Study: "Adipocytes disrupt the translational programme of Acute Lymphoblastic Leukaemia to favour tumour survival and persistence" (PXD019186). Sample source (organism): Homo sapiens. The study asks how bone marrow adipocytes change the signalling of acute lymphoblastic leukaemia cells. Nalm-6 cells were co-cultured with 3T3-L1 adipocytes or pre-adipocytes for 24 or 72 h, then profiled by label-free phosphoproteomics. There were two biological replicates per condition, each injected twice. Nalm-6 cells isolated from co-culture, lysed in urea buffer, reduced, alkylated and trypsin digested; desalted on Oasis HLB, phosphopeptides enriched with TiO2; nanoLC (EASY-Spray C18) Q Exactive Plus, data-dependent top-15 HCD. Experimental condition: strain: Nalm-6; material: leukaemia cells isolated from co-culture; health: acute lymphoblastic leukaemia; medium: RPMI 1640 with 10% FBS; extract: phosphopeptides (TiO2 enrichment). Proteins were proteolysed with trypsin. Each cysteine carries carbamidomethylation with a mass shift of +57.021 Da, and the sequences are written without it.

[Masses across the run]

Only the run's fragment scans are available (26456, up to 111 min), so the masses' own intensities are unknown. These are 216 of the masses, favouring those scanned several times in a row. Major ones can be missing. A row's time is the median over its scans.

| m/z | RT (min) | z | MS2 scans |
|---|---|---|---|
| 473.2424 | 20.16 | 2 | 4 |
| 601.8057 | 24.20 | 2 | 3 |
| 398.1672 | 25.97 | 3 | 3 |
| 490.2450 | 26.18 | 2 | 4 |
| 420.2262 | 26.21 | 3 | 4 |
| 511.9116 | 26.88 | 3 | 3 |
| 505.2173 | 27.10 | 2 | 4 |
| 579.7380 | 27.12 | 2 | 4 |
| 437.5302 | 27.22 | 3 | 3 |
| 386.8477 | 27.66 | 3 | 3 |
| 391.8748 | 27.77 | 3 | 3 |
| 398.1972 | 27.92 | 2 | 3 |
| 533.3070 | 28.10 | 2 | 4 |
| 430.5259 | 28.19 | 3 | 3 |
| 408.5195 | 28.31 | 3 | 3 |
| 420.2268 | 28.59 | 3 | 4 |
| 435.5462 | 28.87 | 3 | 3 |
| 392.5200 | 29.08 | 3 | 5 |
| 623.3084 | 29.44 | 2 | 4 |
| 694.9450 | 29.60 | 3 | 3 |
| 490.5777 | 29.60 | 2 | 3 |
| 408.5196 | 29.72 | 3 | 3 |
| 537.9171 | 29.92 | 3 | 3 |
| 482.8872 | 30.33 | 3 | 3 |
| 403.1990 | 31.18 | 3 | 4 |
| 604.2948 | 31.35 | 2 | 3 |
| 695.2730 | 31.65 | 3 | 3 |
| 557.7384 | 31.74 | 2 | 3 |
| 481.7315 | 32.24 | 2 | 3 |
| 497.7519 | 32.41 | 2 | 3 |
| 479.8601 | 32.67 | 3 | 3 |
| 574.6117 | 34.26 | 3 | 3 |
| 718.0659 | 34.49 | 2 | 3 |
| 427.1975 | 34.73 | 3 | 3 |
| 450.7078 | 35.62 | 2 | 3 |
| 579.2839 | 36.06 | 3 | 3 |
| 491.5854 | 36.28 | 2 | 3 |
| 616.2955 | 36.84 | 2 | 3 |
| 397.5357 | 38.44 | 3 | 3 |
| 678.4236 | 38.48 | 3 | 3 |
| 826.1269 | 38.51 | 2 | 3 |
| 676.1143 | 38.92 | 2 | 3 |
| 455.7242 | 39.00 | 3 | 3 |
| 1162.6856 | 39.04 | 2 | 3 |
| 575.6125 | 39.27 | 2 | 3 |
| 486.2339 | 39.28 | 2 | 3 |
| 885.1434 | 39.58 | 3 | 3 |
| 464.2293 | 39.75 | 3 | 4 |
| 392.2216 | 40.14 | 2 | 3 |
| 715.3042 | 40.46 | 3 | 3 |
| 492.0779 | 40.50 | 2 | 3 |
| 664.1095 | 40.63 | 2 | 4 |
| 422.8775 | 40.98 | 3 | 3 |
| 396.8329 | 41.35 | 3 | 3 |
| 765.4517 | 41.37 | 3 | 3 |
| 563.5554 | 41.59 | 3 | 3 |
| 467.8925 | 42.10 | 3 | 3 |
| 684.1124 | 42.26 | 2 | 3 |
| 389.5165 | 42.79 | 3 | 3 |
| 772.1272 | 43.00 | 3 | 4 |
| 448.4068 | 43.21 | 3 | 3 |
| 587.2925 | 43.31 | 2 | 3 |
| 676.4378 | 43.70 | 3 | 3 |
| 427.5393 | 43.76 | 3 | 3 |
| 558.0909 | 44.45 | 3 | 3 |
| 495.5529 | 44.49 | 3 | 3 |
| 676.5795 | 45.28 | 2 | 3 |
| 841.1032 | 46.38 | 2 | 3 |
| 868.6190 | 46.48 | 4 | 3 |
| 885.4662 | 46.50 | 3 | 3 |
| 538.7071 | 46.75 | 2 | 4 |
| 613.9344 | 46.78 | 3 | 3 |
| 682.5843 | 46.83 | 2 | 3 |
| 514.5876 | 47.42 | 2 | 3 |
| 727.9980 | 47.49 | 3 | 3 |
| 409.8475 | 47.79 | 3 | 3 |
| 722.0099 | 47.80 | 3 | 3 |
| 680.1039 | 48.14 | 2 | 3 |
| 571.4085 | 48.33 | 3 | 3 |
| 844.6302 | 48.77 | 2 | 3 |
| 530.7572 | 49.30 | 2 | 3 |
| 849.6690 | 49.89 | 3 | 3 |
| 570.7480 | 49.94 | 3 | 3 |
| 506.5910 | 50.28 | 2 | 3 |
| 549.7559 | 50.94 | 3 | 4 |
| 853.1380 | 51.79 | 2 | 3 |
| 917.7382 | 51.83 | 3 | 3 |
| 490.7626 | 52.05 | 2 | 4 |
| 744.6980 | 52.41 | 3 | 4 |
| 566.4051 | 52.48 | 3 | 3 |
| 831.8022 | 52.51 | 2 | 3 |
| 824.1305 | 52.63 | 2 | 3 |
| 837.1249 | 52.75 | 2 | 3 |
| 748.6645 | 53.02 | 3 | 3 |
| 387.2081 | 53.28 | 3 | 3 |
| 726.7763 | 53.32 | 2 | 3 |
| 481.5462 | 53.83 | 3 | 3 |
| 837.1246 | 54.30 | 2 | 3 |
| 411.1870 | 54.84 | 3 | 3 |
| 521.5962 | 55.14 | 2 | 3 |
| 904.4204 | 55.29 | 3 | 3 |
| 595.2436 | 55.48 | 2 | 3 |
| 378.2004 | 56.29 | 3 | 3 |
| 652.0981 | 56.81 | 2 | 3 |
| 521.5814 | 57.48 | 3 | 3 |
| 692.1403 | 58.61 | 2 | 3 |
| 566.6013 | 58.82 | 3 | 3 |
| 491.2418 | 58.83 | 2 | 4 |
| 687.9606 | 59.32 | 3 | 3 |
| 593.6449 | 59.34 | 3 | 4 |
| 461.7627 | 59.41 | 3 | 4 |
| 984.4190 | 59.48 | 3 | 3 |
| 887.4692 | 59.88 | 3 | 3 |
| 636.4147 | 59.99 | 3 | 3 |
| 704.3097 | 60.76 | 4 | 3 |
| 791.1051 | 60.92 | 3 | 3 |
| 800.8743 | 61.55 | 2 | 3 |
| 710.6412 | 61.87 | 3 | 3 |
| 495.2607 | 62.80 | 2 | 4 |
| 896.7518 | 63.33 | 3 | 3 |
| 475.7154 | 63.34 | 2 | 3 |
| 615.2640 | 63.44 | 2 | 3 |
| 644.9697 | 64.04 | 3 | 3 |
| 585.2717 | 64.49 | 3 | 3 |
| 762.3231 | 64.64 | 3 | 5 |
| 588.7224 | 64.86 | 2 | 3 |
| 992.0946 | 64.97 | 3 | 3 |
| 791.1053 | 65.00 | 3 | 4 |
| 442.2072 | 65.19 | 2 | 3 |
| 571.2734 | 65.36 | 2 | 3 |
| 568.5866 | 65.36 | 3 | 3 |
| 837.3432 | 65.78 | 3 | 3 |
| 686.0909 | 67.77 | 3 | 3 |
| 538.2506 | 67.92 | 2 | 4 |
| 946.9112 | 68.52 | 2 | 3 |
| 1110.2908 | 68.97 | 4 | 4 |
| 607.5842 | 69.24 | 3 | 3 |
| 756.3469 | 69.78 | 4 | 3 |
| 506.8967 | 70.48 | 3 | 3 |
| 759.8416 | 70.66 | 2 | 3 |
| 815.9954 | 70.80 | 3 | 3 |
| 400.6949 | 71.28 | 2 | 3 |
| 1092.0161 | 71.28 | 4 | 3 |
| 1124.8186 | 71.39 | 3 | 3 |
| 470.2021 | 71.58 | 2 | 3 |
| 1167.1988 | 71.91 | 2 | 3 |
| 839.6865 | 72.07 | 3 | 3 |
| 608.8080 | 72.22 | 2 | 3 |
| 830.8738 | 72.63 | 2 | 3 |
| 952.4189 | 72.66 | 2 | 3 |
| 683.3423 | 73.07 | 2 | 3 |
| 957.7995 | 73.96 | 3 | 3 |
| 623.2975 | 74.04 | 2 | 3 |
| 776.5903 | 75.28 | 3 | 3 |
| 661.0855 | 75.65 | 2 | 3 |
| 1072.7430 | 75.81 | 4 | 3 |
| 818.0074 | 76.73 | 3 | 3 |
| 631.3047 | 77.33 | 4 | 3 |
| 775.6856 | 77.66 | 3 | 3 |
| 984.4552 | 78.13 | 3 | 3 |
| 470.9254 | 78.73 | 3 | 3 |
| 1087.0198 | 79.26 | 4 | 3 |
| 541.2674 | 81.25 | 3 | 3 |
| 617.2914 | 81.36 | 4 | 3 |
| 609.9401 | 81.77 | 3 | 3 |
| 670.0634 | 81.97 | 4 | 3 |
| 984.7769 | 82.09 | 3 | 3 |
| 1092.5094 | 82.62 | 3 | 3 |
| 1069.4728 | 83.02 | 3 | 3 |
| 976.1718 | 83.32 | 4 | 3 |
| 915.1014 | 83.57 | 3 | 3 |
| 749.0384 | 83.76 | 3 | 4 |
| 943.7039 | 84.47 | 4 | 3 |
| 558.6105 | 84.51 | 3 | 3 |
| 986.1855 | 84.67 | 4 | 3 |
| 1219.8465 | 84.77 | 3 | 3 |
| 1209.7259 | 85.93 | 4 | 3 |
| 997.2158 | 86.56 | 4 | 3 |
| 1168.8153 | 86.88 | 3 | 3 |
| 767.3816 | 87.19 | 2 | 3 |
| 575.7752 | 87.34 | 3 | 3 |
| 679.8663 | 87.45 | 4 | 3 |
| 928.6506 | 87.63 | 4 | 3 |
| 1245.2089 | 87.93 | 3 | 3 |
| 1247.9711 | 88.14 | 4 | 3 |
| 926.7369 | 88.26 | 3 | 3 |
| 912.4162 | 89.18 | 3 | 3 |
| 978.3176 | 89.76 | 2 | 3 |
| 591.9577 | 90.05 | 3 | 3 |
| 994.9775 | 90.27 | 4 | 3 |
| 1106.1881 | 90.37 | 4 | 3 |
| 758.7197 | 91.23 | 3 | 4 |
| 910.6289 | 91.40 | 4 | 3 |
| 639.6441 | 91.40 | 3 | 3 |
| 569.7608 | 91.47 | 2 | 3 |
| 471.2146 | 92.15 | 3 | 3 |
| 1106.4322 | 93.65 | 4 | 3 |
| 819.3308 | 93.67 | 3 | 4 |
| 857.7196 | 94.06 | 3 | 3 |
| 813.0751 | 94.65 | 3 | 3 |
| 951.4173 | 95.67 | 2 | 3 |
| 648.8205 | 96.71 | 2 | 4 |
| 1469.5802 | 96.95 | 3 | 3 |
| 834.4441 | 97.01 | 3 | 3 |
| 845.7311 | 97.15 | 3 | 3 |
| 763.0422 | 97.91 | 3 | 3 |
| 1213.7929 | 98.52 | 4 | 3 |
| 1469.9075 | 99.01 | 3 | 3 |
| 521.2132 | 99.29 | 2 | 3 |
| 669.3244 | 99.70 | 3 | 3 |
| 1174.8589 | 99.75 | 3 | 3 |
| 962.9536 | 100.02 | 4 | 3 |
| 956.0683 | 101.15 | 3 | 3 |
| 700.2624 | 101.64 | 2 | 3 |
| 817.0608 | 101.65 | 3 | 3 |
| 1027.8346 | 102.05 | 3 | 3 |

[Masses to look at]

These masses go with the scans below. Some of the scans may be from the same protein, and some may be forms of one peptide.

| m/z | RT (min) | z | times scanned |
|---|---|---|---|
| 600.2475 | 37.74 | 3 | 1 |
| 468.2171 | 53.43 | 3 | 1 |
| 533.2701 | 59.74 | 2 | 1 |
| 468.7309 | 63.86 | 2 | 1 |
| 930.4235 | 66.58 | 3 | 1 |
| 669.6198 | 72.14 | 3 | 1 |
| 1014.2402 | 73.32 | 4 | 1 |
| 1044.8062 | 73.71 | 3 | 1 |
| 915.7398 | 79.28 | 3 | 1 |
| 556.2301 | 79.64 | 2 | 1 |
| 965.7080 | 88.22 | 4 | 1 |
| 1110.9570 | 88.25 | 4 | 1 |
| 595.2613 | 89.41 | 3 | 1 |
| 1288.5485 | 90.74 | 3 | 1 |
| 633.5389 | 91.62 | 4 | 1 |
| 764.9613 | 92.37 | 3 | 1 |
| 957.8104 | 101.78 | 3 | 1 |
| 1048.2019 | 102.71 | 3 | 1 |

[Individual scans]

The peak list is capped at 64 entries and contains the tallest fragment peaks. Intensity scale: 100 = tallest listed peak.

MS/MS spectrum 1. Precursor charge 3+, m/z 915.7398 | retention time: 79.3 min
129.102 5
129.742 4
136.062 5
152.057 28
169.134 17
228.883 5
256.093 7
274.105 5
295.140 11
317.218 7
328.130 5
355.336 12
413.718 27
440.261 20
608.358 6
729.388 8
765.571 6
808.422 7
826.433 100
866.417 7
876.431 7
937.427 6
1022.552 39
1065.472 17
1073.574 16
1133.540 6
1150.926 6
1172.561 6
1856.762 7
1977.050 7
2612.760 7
Top candidate: T[Phospho]PTPSTPGDTQPNT[Phospho]PAPVPPAEDGIK
Probability correct: 20%
Other contenders: TPT[Phospho]PSTPGDTQPNT[Phospho]PAPVPPAEDGIK (prob. 15%); TPTPST[Phospho]PGDTQPNT[Phospho]PAPVPPAEDGIK (prob. 15%); TPTPS[Phospho]TPGDTQPNT[Phospho]PAPVPPAEDGIK (prob. 5%); another sequence or form (prob. 45%)
Too few site-determining ions to place the modification firmly.
Marked peaks, taking the likeliest candidate:
129.102 5 y1-H2O
129.742 4 ?
136.062 5 ?
152.057 28 ?
169.134 17 ?
228.883 5 ?
256.093 7 internal GDT-H2O
274.105 5 internal GDT
295.140 11 ?
317.218 7 y3
328.130 5 ?
355.336 12 ?
413.718 27 y8²⁺
440.261 20 ?
608.358 6 ?
729.388 8 y7
765.571 6 ?
808.422 7 y8-H2O
826.433 100 y8
866.417 7 ?
876.431 7 ?
937.427 6 b10-H3PO4
1022.552 39 y10
1065.472 17 b11-H3PO4
1073.574 16 ?
1133.540 6 ?
1150.926 6 ?
1172.561 6 ?
1856.762 7 ?
1977.050 7 ?
2612.760 7 ?

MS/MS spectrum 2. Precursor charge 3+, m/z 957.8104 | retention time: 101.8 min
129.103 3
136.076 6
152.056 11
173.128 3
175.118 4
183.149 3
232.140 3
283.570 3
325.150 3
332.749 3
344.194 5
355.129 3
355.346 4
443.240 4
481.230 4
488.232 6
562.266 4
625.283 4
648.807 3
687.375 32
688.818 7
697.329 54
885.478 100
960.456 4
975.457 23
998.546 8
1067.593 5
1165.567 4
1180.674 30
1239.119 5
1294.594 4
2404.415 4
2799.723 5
Top candidate: VTPPPGSGPQNQYGNVLS[Phospho]LPTPTSGLGR
Probability correct: 90%
Other contenders: none in contention
Marked peaks:
129.103 3 ?
136.076 6 imm(Y)
152.056 11 ?
173.128 3 a2
175.118 4 y1
183.149 3 ?
232.140 3 y2
283.570 3 ?
325.150 3 ?
332.749 3 ?
344.194 5 y7²⁺
355.129 3 ?
355.346 4 ?
443.240 4 y9²⁺
481.230 4 ?
488.232 6 ?
562.266 4 ?
625.283 4 ?
648.807 3 ?
687.375 32 y7
688.818 7 ?
697.329 54 ?
885.478 100 y9
960.456 4 ?
975.457 23 ?
998.546 8 y10
1067.593 5 y11-H3PO4
1165.567 4 y11
1180.674 30 y12-H3PO4
1239.119 5 y24²⁺
1294.594 4 ?
2404.415 4 ?
2799.723 5 ?

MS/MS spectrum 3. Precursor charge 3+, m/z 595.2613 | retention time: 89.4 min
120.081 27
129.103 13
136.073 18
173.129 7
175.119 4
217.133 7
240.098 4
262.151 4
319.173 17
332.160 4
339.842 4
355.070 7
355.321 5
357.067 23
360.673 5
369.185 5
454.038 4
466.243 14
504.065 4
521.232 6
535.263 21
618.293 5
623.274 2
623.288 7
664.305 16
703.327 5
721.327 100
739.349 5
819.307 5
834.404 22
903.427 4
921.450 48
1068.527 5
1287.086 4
Top candidate: YKDNPFSLGES[Phospho]FGSR
Probability correct: 99%
Other contenders: none in contention
Marked peaks:
120.081 27 imm(F)
129.103 13 ?
136.073 18 ?
173.129 7 ?
175.119 4 y1
217.133 7 ?
240.098 4 ?
262.151 4 y2
319.173 17 y3
332.160 4 internal PFS
339.842 4 ?
355.070 7 ?
355.321 5 ?
357.067 23 ?
360.673 5 ?
369.185 5 ?
454.038 4 ?
466.243 14 y4
504.065 4 ?
521.232 6 b4
535.263 21 y5-H3PO4
618.293 5 b5
623.274 2 y11-H2O²⁺
623.288 7 ?
664.305 16 y6-H3PO4
703.327 5 ?
721.327 100 y7-H3PO4
739.349 5 ?
819.307 5 y7
834.404 22 y8-H3PO4
903.427 4 ?
921.450 48 y9-H3PO4
1068.527 5 y10-H3PO4
1287.086 4 ?

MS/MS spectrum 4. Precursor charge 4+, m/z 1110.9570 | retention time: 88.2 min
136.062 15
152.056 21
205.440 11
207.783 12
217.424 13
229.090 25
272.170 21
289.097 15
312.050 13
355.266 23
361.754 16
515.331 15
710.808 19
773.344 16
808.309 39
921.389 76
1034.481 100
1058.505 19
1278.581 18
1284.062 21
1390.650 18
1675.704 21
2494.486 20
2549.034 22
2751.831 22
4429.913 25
Top candidate: KGEEEVTAVDGYET[Phospho]DHQDYCEVCQQGGEIILCDTCPR
Probability correct: 35%
Other contenders: KGEEEVTAVDGYETDHQDY[Phospho]CEVCQQGGEIILCDTCPR (prob. 20%); another sequence or form (prob. 45%)
Too few site-determining ions to place the modification firmly.
Marked peaks, taking the likeliest candidate:
136.062 15 ?
152.056 21 ?
205.440 11 ?
207.783 12 ?
217.424 13 ?
229.090 25 ?
272.170 21 y2
289.097 15 internal CQ
312.050 13 ?
355.266 23 ?
361.754 16 ?
515.331 15 ?
710.808 19 ?
773.344 16 ?
808.309 39 y6
921.389 76 y7
1034.481 100 y8
1058.505 19 b10
1278.581 18 b12
1284.062 21 ?
1390.650 18 y12
1675.704 21 ?
2494.486 20 ?
2549.034 22 ?
2751.831 22 ?
4429.913 25 ?

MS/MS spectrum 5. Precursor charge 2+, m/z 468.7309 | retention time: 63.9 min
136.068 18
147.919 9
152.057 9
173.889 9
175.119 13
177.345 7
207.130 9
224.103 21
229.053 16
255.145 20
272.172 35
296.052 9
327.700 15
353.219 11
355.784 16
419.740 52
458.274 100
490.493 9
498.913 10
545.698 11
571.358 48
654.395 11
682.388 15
Top candidate: S[Phospho]PTLSVPR
Probability correct: 65%
Other contenders: SPT[Phospho]LSVPR (prob. 35%)
Too few site-determining ions to place the modification firmly.
Marked peaks, taking the likeliest candidate:
136.068 18 ?
147.919 9 ?
152.057 9 ?
173.889 9 ?
175.119 13 y1
177.345 7 ?
207.130 9 ?
224.103 21 ?
229.053 16 ?
255.145 20 y2-NH3
272.172 35 y2
296.052 9 ?
327.700 15 y6-H2O²⁺
353.219 11 ?
355.784 16 ?
419.740 52 prec-H3PO4²⁺
458.274 100 y4
490.493 9 ?
498.913 10 ?
545.698 11 ?
571.358 48 y5
654.395 11 y6-H2O
682.388 15 ?

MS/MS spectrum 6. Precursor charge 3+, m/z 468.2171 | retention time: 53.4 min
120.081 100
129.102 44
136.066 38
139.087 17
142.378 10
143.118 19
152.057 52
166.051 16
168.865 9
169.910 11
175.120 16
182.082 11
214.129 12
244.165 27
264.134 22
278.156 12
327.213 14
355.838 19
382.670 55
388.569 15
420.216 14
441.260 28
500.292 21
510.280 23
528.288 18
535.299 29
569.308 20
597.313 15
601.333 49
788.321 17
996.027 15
Top candidate: RGLNSSFETS[Phospho]PK
Probability correct: 80%
Other contenders: RGLNSSFET[Phospho]SPK (prob. 15%)
Too few site-determining ions to place the modification firmly.
Marked peaks, taking the likeliest candidate:
120.081 100 imm(F)
129.102 44 y1-H2O
136.066 38 ?
139.087 17 ?
142.378 10 ?
143.118 19 ?
152.057 52 ?
166.051 16 ?
168.865 9 ?
169.910 11 ?
175.120 16 ?
182.082 11 ?
214.129 12 b2
244.165 27 y2
264.134 22 ?
278.156 12 ?
327.213 14 b3
355.838 19 ?
382.670 55 ?
388.569 15 ?
420.216 14 ?
441.260 28 b4
500.292 21 a5
510.280 23 b5-H2O
528.288 18 b5
535.299 29 ?
569.308 20 ?
597.313 15 b6-H2O
601.333 49 ?
788.321 17 y6
996.027 15 ?

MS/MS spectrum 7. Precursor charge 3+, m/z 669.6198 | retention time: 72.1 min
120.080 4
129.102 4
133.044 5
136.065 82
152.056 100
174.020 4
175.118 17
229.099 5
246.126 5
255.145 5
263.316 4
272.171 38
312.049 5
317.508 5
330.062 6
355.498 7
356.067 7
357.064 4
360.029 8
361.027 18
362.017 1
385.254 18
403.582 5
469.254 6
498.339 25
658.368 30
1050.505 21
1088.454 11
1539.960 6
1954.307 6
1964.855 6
Top candidate: RTQT[Phospho]CTEGGDYCLIPR
Probability correct: 40%
Other contenders: RT[Phospho]QTCTEGGDYCLIPR (prob. 40%); RTQTCT[Phospho]EGGDYCLIPR (prob. 20%)
Too few site-determining ions to place the modification firmly.
Marked peaks, taking the likeliest candidate:
120.080 4 ?
129.102 4 ?
133.044 5 imm(C(cam))
136.065 82 ?
152.056 100 ?
174.020 4 ?
175.118 17 y1
229.099 5 ?
246.126 5 ?
255.145 5 y2-NH3
263.316 4 ?
272.171 38 y2
312.049 5 ?
317.508 5 ?
330.062 6 ?
355.498 7 ?
356.067 7 ?
357.064 4 ?
360.029 8 ?
361.027 18 ?
362.017 1 ?
385.254 18 y3
403.582 5 ?
469.254 6 b4-H3PO4
498.339 25 y4
658.368 30 y5
1050.505 21 y9
1088.454 11 b10-H3PO4
1539.960 6 ?
1954.307 6 ?
1964.855 6 ?

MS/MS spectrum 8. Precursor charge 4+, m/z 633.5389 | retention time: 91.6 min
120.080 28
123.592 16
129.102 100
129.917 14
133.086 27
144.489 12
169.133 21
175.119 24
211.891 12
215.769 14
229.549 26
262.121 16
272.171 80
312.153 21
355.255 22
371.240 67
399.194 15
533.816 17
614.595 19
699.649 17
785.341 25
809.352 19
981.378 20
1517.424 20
Top candidate: KLPVDSVFNKFEDEDS[Phospho]DDVPR
Probability correct: 55%
Other contenders: KLPVDS[Phospho]VFNKFEDEDSDDVPR (prob. 5%); another sequence or form (prob. 40%)
Too few site-determining ions to place the modification firmly.
Marked peaks, taking the likeliest candidate:
120.080 28 imm(F)
123.592 16 ?
129.102 100 ?
129.917 14 ?
133.086 27 ?
144.489 12 ?
169.133 21 ?
175.119 24 y1
211.891 12 ?
215.769 14 ?
229.549 26 ?
262.121 16 ?
272.171 80 y2
312.153 21 internal PVD
355.255 22 ?
371.240 67 y3
399.194 15 ?
533.816 17 ?
614.595 19 ?
699.649 17 ?
785.341 25 y7-H3PO4
809.352 19 ?
981.378 20 y16-NH3²⁺
1517.424 20 ?

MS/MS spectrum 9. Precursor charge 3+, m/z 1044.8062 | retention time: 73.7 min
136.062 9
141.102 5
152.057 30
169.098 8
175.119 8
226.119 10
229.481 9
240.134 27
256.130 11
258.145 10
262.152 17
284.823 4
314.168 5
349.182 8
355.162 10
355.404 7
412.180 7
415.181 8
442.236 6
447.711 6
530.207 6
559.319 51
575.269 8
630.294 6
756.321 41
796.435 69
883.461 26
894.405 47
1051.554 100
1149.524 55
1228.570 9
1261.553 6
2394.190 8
Top candidate: ASVVDPSTESSPAPQEGSEQPASPAS[Phospho]PLSSR
Probability correct: 90%
Other contenders: none in contention
Marked peaks:
136.062 9 ?
141.102 5 internal PA-CO
152.057 30 ?
169.098 8 internal PA
175.119 8 y1
226.119 10 internal PQ
229.481 9 ?
240.134 27 b3-H2O
256.130 11 internal SPA
258.145 10 b3
262.152 17 y2
284.823 4 ?
314.168 5 ?
349.182 8 y3
355.162 10 internal PQE
355.404 7 ?
412.180 7 internal PQEG
415.181 8 internal PSTE
442.236 6 y9-H3PO4²⁺
447.711 6 y8²⁺
530.207 6 ?
559.319 51 y5
575.269 8 y11²⁺
630.294 6 y12-H2O²⁺
756.321 41 ?
796.435 69 y8-H3PO4
883.461 26 y9-H3PO4
894.405 47 y8
1051.554 100 y11-H3PO4
1149.524 55 y11
1228.570 9 b13
1261.553 6 ?
2394.190 8 ?

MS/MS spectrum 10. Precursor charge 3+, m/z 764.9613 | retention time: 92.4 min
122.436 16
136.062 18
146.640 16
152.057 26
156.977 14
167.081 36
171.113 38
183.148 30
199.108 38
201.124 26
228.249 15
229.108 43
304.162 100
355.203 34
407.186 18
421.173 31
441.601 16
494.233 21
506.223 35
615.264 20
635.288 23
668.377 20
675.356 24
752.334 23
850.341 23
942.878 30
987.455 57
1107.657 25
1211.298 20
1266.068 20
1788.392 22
Top candidate: TPLSFTNPLHS[Phospho]DDS[Phospho]DSDER
Probability correct: 20%
Other contenders: TPLS[Phospho]FTNPLHS[Phospho]DDSDSDER (prob. 10%); TPLS[Phospho]FTNPLHSDDS[Phospho]DSDER (prob. 10%); TPLSFT[Phospho]NPLHS[Phospho]DDSDSDER (prob. 10%); another sequence or form (prob. 50%)
Too few site-determining ions to place the modification firmly.
Marked peaks, taking the likeliest candidate:
122.436 16 ?
136.062 18 ?
146.640 16 ?
152.057 26 ?
156.977 14 ?
167.081 36 ?
171.113 38 a2
183.148 30 ?
199.108 38 b2
201.124 26 ?
228.249 15 ?
229.108 43 ?
304.162 100 y2
355.203 34 ?
407.186 18 ?
421.173 31 ?
441.601 16 ?
494.233 21 ?
506.223 35 y4
615.264 20 ?
635.288 23 ?
668.377 20 ?
675.356 24 ?
752.334 23 ?
850.341 23 ?
942.878 30 ?
987.455 57 ?
1107.657 25 ?
1211.298 20 ?
1266.068 20 ?
1788.392 22 ?

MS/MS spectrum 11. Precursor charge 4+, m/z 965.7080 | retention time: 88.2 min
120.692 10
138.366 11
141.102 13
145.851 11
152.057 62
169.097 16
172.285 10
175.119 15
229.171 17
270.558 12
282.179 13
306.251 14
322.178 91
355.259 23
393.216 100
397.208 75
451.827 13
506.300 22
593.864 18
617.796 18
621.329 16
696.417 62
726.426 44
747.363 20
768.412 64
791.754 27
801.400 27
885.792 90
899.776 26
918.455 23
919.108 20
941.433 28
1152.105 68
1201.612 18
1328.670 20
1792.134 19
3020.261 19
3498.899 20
Top candidate: [Gln->pyro-Glu]-QLPALDGSLMGPES[Phospho]PPAQEEEAPVS[Phospho]PHKKPAPQKR
Probability correct: 70%
Other contenders: [Gln->pyro-Glu]-QLPALDGS[Phospho]LMGPESPPAQEEEAPVS[Phospho]PHKKPAPQKR (prob. 20%)
Too few site-determining ions to place the modification firmly.
Marked peaks, taking the likeliest candidate:
120.692 10 ?
138.366 11 ?
141.102 13 ?
145.851 11 ?
152.057 62 ?
169.097 16 ?
172.285 10 ?
175.119 15 y1
229.171 17 ?
270.558 12 ?
282.179 13 ?
306.251 14 ?
322.178 91 b3
355.259 23 ?
393.216 100 b4
397.208 75 internal PALD
451.827 13 ?
506.300 22 b5
593.864 18 y10²⁺
617.796 18 ?
621.329 16 b6
696.417 62 y6
726.426 44 y13-H3PO4²⁺
747.363 20 b8-H2O
768.412 64 ?
791.754 27 ?
801.400 27 ?
885.792 90 ?
899.776 26 ?
918.455 23 ?
919.108 20 ?
941.433 28 ?
1152.105 68 y21-H3PO4²⁺
1201.612 18 ?
1328.670 20 ?
1792.134 19 ?
3020.261 19 ?
3498.899 20 ?

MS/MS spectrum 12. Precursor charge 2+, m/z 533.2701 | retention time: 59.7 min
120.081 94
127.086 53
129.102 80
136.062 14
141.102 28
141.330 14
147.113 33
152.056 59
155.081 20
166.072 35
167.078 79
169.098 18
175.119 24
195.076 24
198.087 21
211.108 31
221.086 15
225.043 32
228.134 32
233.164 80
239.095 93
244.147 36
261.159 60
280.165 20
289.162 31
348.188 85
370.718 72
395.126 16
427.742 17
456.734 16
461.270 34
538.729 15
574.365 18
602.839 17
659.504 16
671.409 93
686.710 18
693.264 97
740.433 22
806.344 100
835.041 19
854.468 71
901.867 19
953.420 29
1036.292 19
Top candidate: LNS[Phospho]PLLSNK
Probability correct: 99%
Other contenders: none in contention
Marked peaks:
120.081 94 ?
127.086 53 ?
129.102 80 y1-H2O
136.062 14 ?
141.102 28 ?
141.330 14 ?
147.113 33 y1
152.056 59 ?
155.081 20 ?
166.072 35 ?
167.078 79 ?
169.098 18 ?
175.119 24 ?
195.076 24 ?
198.087 21 ?
211.108 31 b2-NH3
221.086 15 ?
225.043 32 ?
228.134 32 b2
233.164 80 ?
239.095 93 ?
244.147 36 ?
261.159 60 y2
280.165 20 ?
289.162 31 ?
348.188 85 y3
370.718 72 y7-H3PO4²⁺
395.126 16 b3
427.742 17 y8-H3PO4²⁺
456.734 16 ?
461.270 34 y4
538.729 15 ?
574.365 18 y5
602.839 17 ?
659.504 16 ?
671.409 93 y6
686.710 18 ?
693.264 97 ?
740.433 22 y7-H3PO4
806.344 100 ?
835.041 19 ?
854.468 71 y8-H3PO4
901.867 19 ?
953.420 29 ?
1036.292 19 ?

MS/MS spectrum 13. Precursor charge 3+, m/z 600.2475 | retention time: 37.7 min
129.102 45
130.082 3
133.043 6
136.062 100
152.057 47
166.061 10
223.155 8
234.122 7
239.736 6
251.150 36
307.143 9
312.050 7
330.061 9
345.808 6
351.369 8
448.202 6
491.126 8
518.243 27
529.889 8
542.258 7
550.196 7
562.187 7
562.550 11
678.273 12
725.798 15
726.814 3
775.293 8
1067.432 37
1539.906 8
Top candidate: IHS[Phospho]GEKPYECPNCK
Probability correct: 90%
Other contenders: none in contention
Marked peaks:
129.102 45 y1-H2O
130.082 3 ?
133.043 6 imm(C(cam))
136.062 100 ?
152.057 47 ?
166.061 10 ?
223.155 8 a2
234.122 7 ?
239.736 6 ?
251.150 36 b2
307.143 9 y2
312.050 7 ?
330.061 9 ?
345.808 6 ?
351.369 8 ?
448.202 6 ?
491.126 8 internal HS[Phospho]GE
518.243 27 y4
529.889 8 ?
542.258 7 ?
550.196 7 internal PYEC
562.187 7 ?
562.550 11 ?
678.273 12 y5
725.798 15 y12-H3PO4²⁺
726.814 3 ?
775.293 8 ?
1067.432 37 y8
1539.906 8 ?

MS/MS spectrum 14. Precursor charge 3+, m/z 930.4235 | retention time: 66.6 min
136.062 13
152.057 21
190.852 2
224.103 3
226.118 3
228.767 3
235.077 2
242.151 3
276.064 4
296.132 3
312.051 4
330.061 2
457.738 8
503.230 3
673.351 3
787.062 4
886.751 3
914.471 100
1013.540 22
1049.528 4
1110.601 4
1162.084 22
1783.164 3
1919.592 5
Top candidate: KVDCPGPGSGAEGS[Phospho]GPGSVVPGSSGVGTPR
Probability correct: 20%
Other contenders: KVDCPGPGSGAEGSGPGS[Phospho]VVPGSSGVGTPR (prob. 20%); KVDCPGPGS[Phospho]GAEGSGPGSVVPGSSGVGTPR (prob. 20%); another sequence or form (prob. 40%)
Too few site-determining ions to place the modification firmly.
Marked peaks, taking the likeliest candidate:
136.062 13 ?
152.057 21 ?
190.852 2 ?
224.103 3 ?
226.118 3 ?
228.767 3 ?
235.077 2 ?
242.151 3 ?
276.064 4 internal DC
296.132 3 ?
312.051 4 ?
330.061 2 ?
457.738 8 y10²⁺
503.230 3 b4
673.351 3 ?
787.062 4 ?
886.751 3 ?
914.471 100 y10
1013.540 22 y11
1049.528 4 ?
1110.601 4 ?
1162.084 22 ?
1783.164 3 ?
1919.592 5 ?

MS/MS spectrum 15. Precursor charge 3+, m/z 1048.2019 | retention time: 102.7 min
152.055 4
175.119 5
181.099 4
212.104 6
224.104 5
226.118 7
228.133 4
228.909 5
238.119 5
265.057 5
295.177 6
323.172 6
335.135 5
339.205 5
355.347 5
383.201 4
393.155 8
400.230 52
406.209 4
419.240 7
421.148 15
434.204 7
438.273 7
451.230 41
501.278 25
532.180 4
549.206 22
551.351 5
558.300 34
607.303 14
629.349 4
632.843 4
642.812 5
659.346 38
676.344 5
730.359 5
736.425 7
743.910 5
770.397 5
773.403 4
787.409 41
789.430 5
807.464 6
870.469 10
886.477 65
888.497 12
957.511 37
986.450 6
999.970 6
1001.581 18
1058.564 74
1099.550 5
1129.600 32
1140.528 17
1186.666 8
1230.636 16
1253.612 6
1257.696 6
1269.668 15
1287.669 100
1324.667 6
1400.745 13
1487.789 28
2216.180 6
Top candidate: S[Phospho]PGVQPQLVLGGAAQTASLGTATAVQTGTPQR
Probability correct: 99%
Other contenders: none in contention
Marked peaks:
152.055 4 ?
175.119 5 y1
181.099 4 ?
212.104 6 ?
224.104 5 b3-H3PO4
226.118 7 internal QP
228.133 4 internal VQ
228.909 5 ?
238.119 5 ?
265.057 5 b2
295.177 6 ?
323.172 6 b4-H3PO4
335.135 5 ?
339.205 5 internal PQL
355.347 5 ?
383.201 4 y3-NH3
393.155 8 a4
400.230 52 y3
406.209 4 ?
419.240 7 ?
421.148 15 b4
434.204 7 ?
438.273 7 internal PQLV
451.230 41 b5-H3PO4
501.278 25 y4
532.180 4 b5-NH3
549.206 22 b5
551.351 5 ?
558.300 34 y5
607.303 14 y12-NH3²⁺
629.349 4 ?
632.843 4 ?
642.812 5 ?
659.346 38 y6
676.344 5 b7-H3PO4
730.359 5 ?
736.425 7 ?
743.910 5 ?
770.397 5 ?
773.403 4 ?
787.409 41 y7
789.430 5 b8-H3PO4
807.464 6 ?
870.469 10 ?
886.477 65 y8
888.497 12 b9-H3PO4
957.511 37 y9
986.450 6 ?
999.970 6 ?
1001.581 18 b10-H3PO4
1058.564 74 y10
1099.550 5 b10
1129.600 32 y11
1140.528 17 ?
1186.666 8 b13-H3PO4
1230.636 16 y12
1253.612 6 ?
1257.696 6 b14-H3PO4
1269.668 15 y13-H2O
1287.669 100 y13
1324.667 6 ?
1400.745 13 y14
1487.789 28 y15
2216.180 6 ?

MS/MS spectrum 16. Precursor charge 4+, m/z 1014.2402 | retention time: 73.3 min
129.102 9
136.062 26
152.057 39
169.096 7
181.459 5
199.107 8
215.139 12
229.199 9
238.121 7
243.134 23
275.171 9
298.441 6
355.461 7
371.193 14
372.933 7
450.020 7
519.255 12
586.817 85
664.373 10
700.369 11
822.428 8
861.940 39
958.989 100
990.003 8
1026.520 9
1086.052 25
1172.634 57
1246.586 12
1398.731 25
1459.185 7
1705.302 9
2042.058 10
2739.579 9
Top candidate: LEQPEEDKYSKPTAPAPSAPPS[Phospho]PSAPEPPKADLFEQK
Probability correct: 50%
Other contenders: LEQPEEDKYSKPTAPAPSAPPSPS[Phospho]APEPPKADLFEQK (prob. 10%); another sequence or form (prob. 40%)
Too few site-determining ions to place the modification firmly.
Marked peaks, taking the likeliest candidate:
129.102 9 y1-H2O
136.062 26 ?
152.057 39 ?
169.096 7 internal AP
181.459 5 ?
199.107 8 internal PT
215.139 12 a2
229.199 9 ?
238.121 7 ?
243.134 23 b2
275.171 9 y2
298.441 6 ?
355.461 7 ?
371.193 14 b3
372.933 7 ?
450.020 7 ?
519.255 12 ?
586.817 85 y10²⁺
664.373 10 y5
700.369 11 ?
822.428 8 ?
861.940 39 y16-H3PO4²⁺
958.989 100 y18-H3PO4²⁺
990.003 8 ?
1026.520 9 ?
1086.052 25 ?
1172.634 57 y10
1246.586 12 y24-NH3²⁺
1398.731 25 y12
1459.185 7 ?
1705.302 9 ?
2042.058 10 ?
2739.579 9 ?

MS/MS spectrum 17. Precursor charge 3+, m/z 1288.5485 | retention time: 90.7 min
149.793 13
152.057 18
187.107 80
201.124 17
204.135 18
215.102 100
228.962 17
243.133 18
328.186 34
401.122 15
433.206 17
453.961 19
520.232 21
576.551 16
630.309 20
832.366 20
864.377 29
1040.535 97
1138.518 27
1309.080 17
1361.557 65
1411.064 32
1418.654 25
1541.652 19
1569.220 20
Top candidate: DVISNTSDVIGTCEAADVAQKVDEDS[Phospho]AEDTQSNDGK
Probability correct: 65%
Other contenders: DVISNTSDVIGT[Phospho]CEAADVAQKVDEDSAEDTQSNDGK (prob. 15%); another sequence or form (prob. 20%)
Too few site-determining ions to place the modification firmly.
Marked peaks, taking the likeliest candidate:
149.793 13 ?
152.057 18 ?
187.107 80 a2
201.124 17 internal IS
204.135 18 y2
215.102 100 b2
228.962 17 ?
243.133 18 ?
328.186 34 b3
401.122 15 ?
433.206 17 y4
453.961 19 ?
520.232 21 y5
576.551 16 ?
630.309 20 b6
832.366 20 b8
864.377 29 y8
1040.535 97 ?
1138.518 27 ?
1309.080 17 ?
1361.557 65 y26-H3PO4²⁺
1411.064 32 ?
1418.654 25 ?
1541.652 19 ?
1569.220 20 ?

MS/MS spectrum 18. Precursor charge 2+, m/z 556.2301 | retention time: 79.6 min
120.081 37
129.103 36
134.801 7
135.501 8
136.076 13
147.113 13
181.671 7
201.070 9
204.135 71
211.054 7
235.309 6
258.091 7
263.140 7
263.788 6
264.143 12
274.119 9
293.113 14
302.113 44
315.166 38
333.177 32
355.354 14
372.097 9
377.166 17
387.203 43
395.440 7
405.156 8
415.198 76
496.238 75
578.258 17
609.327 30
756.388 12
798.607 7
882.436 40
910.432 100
Top candidate: no reliable match

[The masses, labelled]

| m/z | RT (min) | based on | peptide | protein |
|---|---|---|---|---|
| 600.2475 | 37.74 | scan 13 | IHS[Phospho]GEKPYECPNCK | ZEB2 (or a close relative) |
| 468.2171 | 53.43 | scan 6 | RGLNSSFETS[Phospho]PK (site uncertain) | VRK3 |
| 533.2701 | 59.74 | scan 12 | LNS[Phospho]PLLSNK | NRIP1 |
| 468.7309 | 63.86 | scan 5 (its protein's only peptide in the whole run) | S[Phospho]PTLSVPR (site uncertain) | MLX (rests on one peptide) |
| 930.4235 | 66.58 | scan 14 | KVDCPGPGSGAEGS[Phospho]GPGSVVPGSSGVGTPR (only a guess) | TAF4, if the peptide is right |
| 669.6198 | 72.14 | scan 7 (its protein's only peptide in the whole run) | RTQT[Phospho]CTEGGDYCLIPR (site uncertain) | ARHGAP30 (rests on one peptide) |
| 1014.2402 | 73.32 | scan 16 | LEQPEEDKYSKPTAPAPSAPPS[Phospho]PSAPEPPKADLFEQK (only a guess) | MLLT6, if the peptide is right |
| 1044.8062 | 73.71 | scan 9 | ASVVDPSTESSPAPQEGSEQPASPAS[Phospho]PLSSR | TBC1D9B |
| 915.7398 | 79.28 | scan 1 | T[Phospho]PTPSTPGDTQPNT[Phospho]PAPVPPAEDGIK (only a guess) | CHD4, if the peptide is right |
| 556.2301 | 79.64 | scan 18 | unlabelled | - |
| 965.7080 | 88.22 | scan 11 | [Gln->pyro-Glu]-QLPALDGSLMGPES[Phospho]PPAQEEEAPVS[Phospho]PHKKPAPQKR (site uncertain) | KRI1 |
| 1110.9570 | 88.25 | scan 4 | KGEEEVTAVDGYET[Phospho]DHQDYCEVCQQGGEIILCDTCPR (only a guess) | CHD4, if the peptide is right |
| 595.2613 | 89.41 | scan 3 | YKDNPFSLGES[Phospho]FGSR | ARFGAP2 |
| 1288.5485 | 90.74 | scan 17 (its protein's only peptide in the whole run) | DVISNTSDVIGTCEAADVAQKVDEDS[Phospho]AEDTQSNDGK (site uncertain) | SLK (rests on one peptide) |
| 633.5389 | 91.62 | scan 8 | KLPVDSVFNKFEDEDS[Phospho]DDVPR (uncertain) | RBM25, if the peptide is right |
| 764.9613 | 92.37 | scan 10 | TPLSFTNPLHS[Phospho]DDS[Phospho]DSDER (only a guess) | PTPN12, if the peptide is right |
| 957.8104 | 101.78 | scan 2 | VTPPPGSGPQNQYGNVLS[Phospho]LPTPTSGLGR | CD19 |
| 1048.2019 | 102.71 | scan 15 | S[Phospho]PGVQPQLVLGGAAQTASLGTATAVQTGTPQR | TAF4 |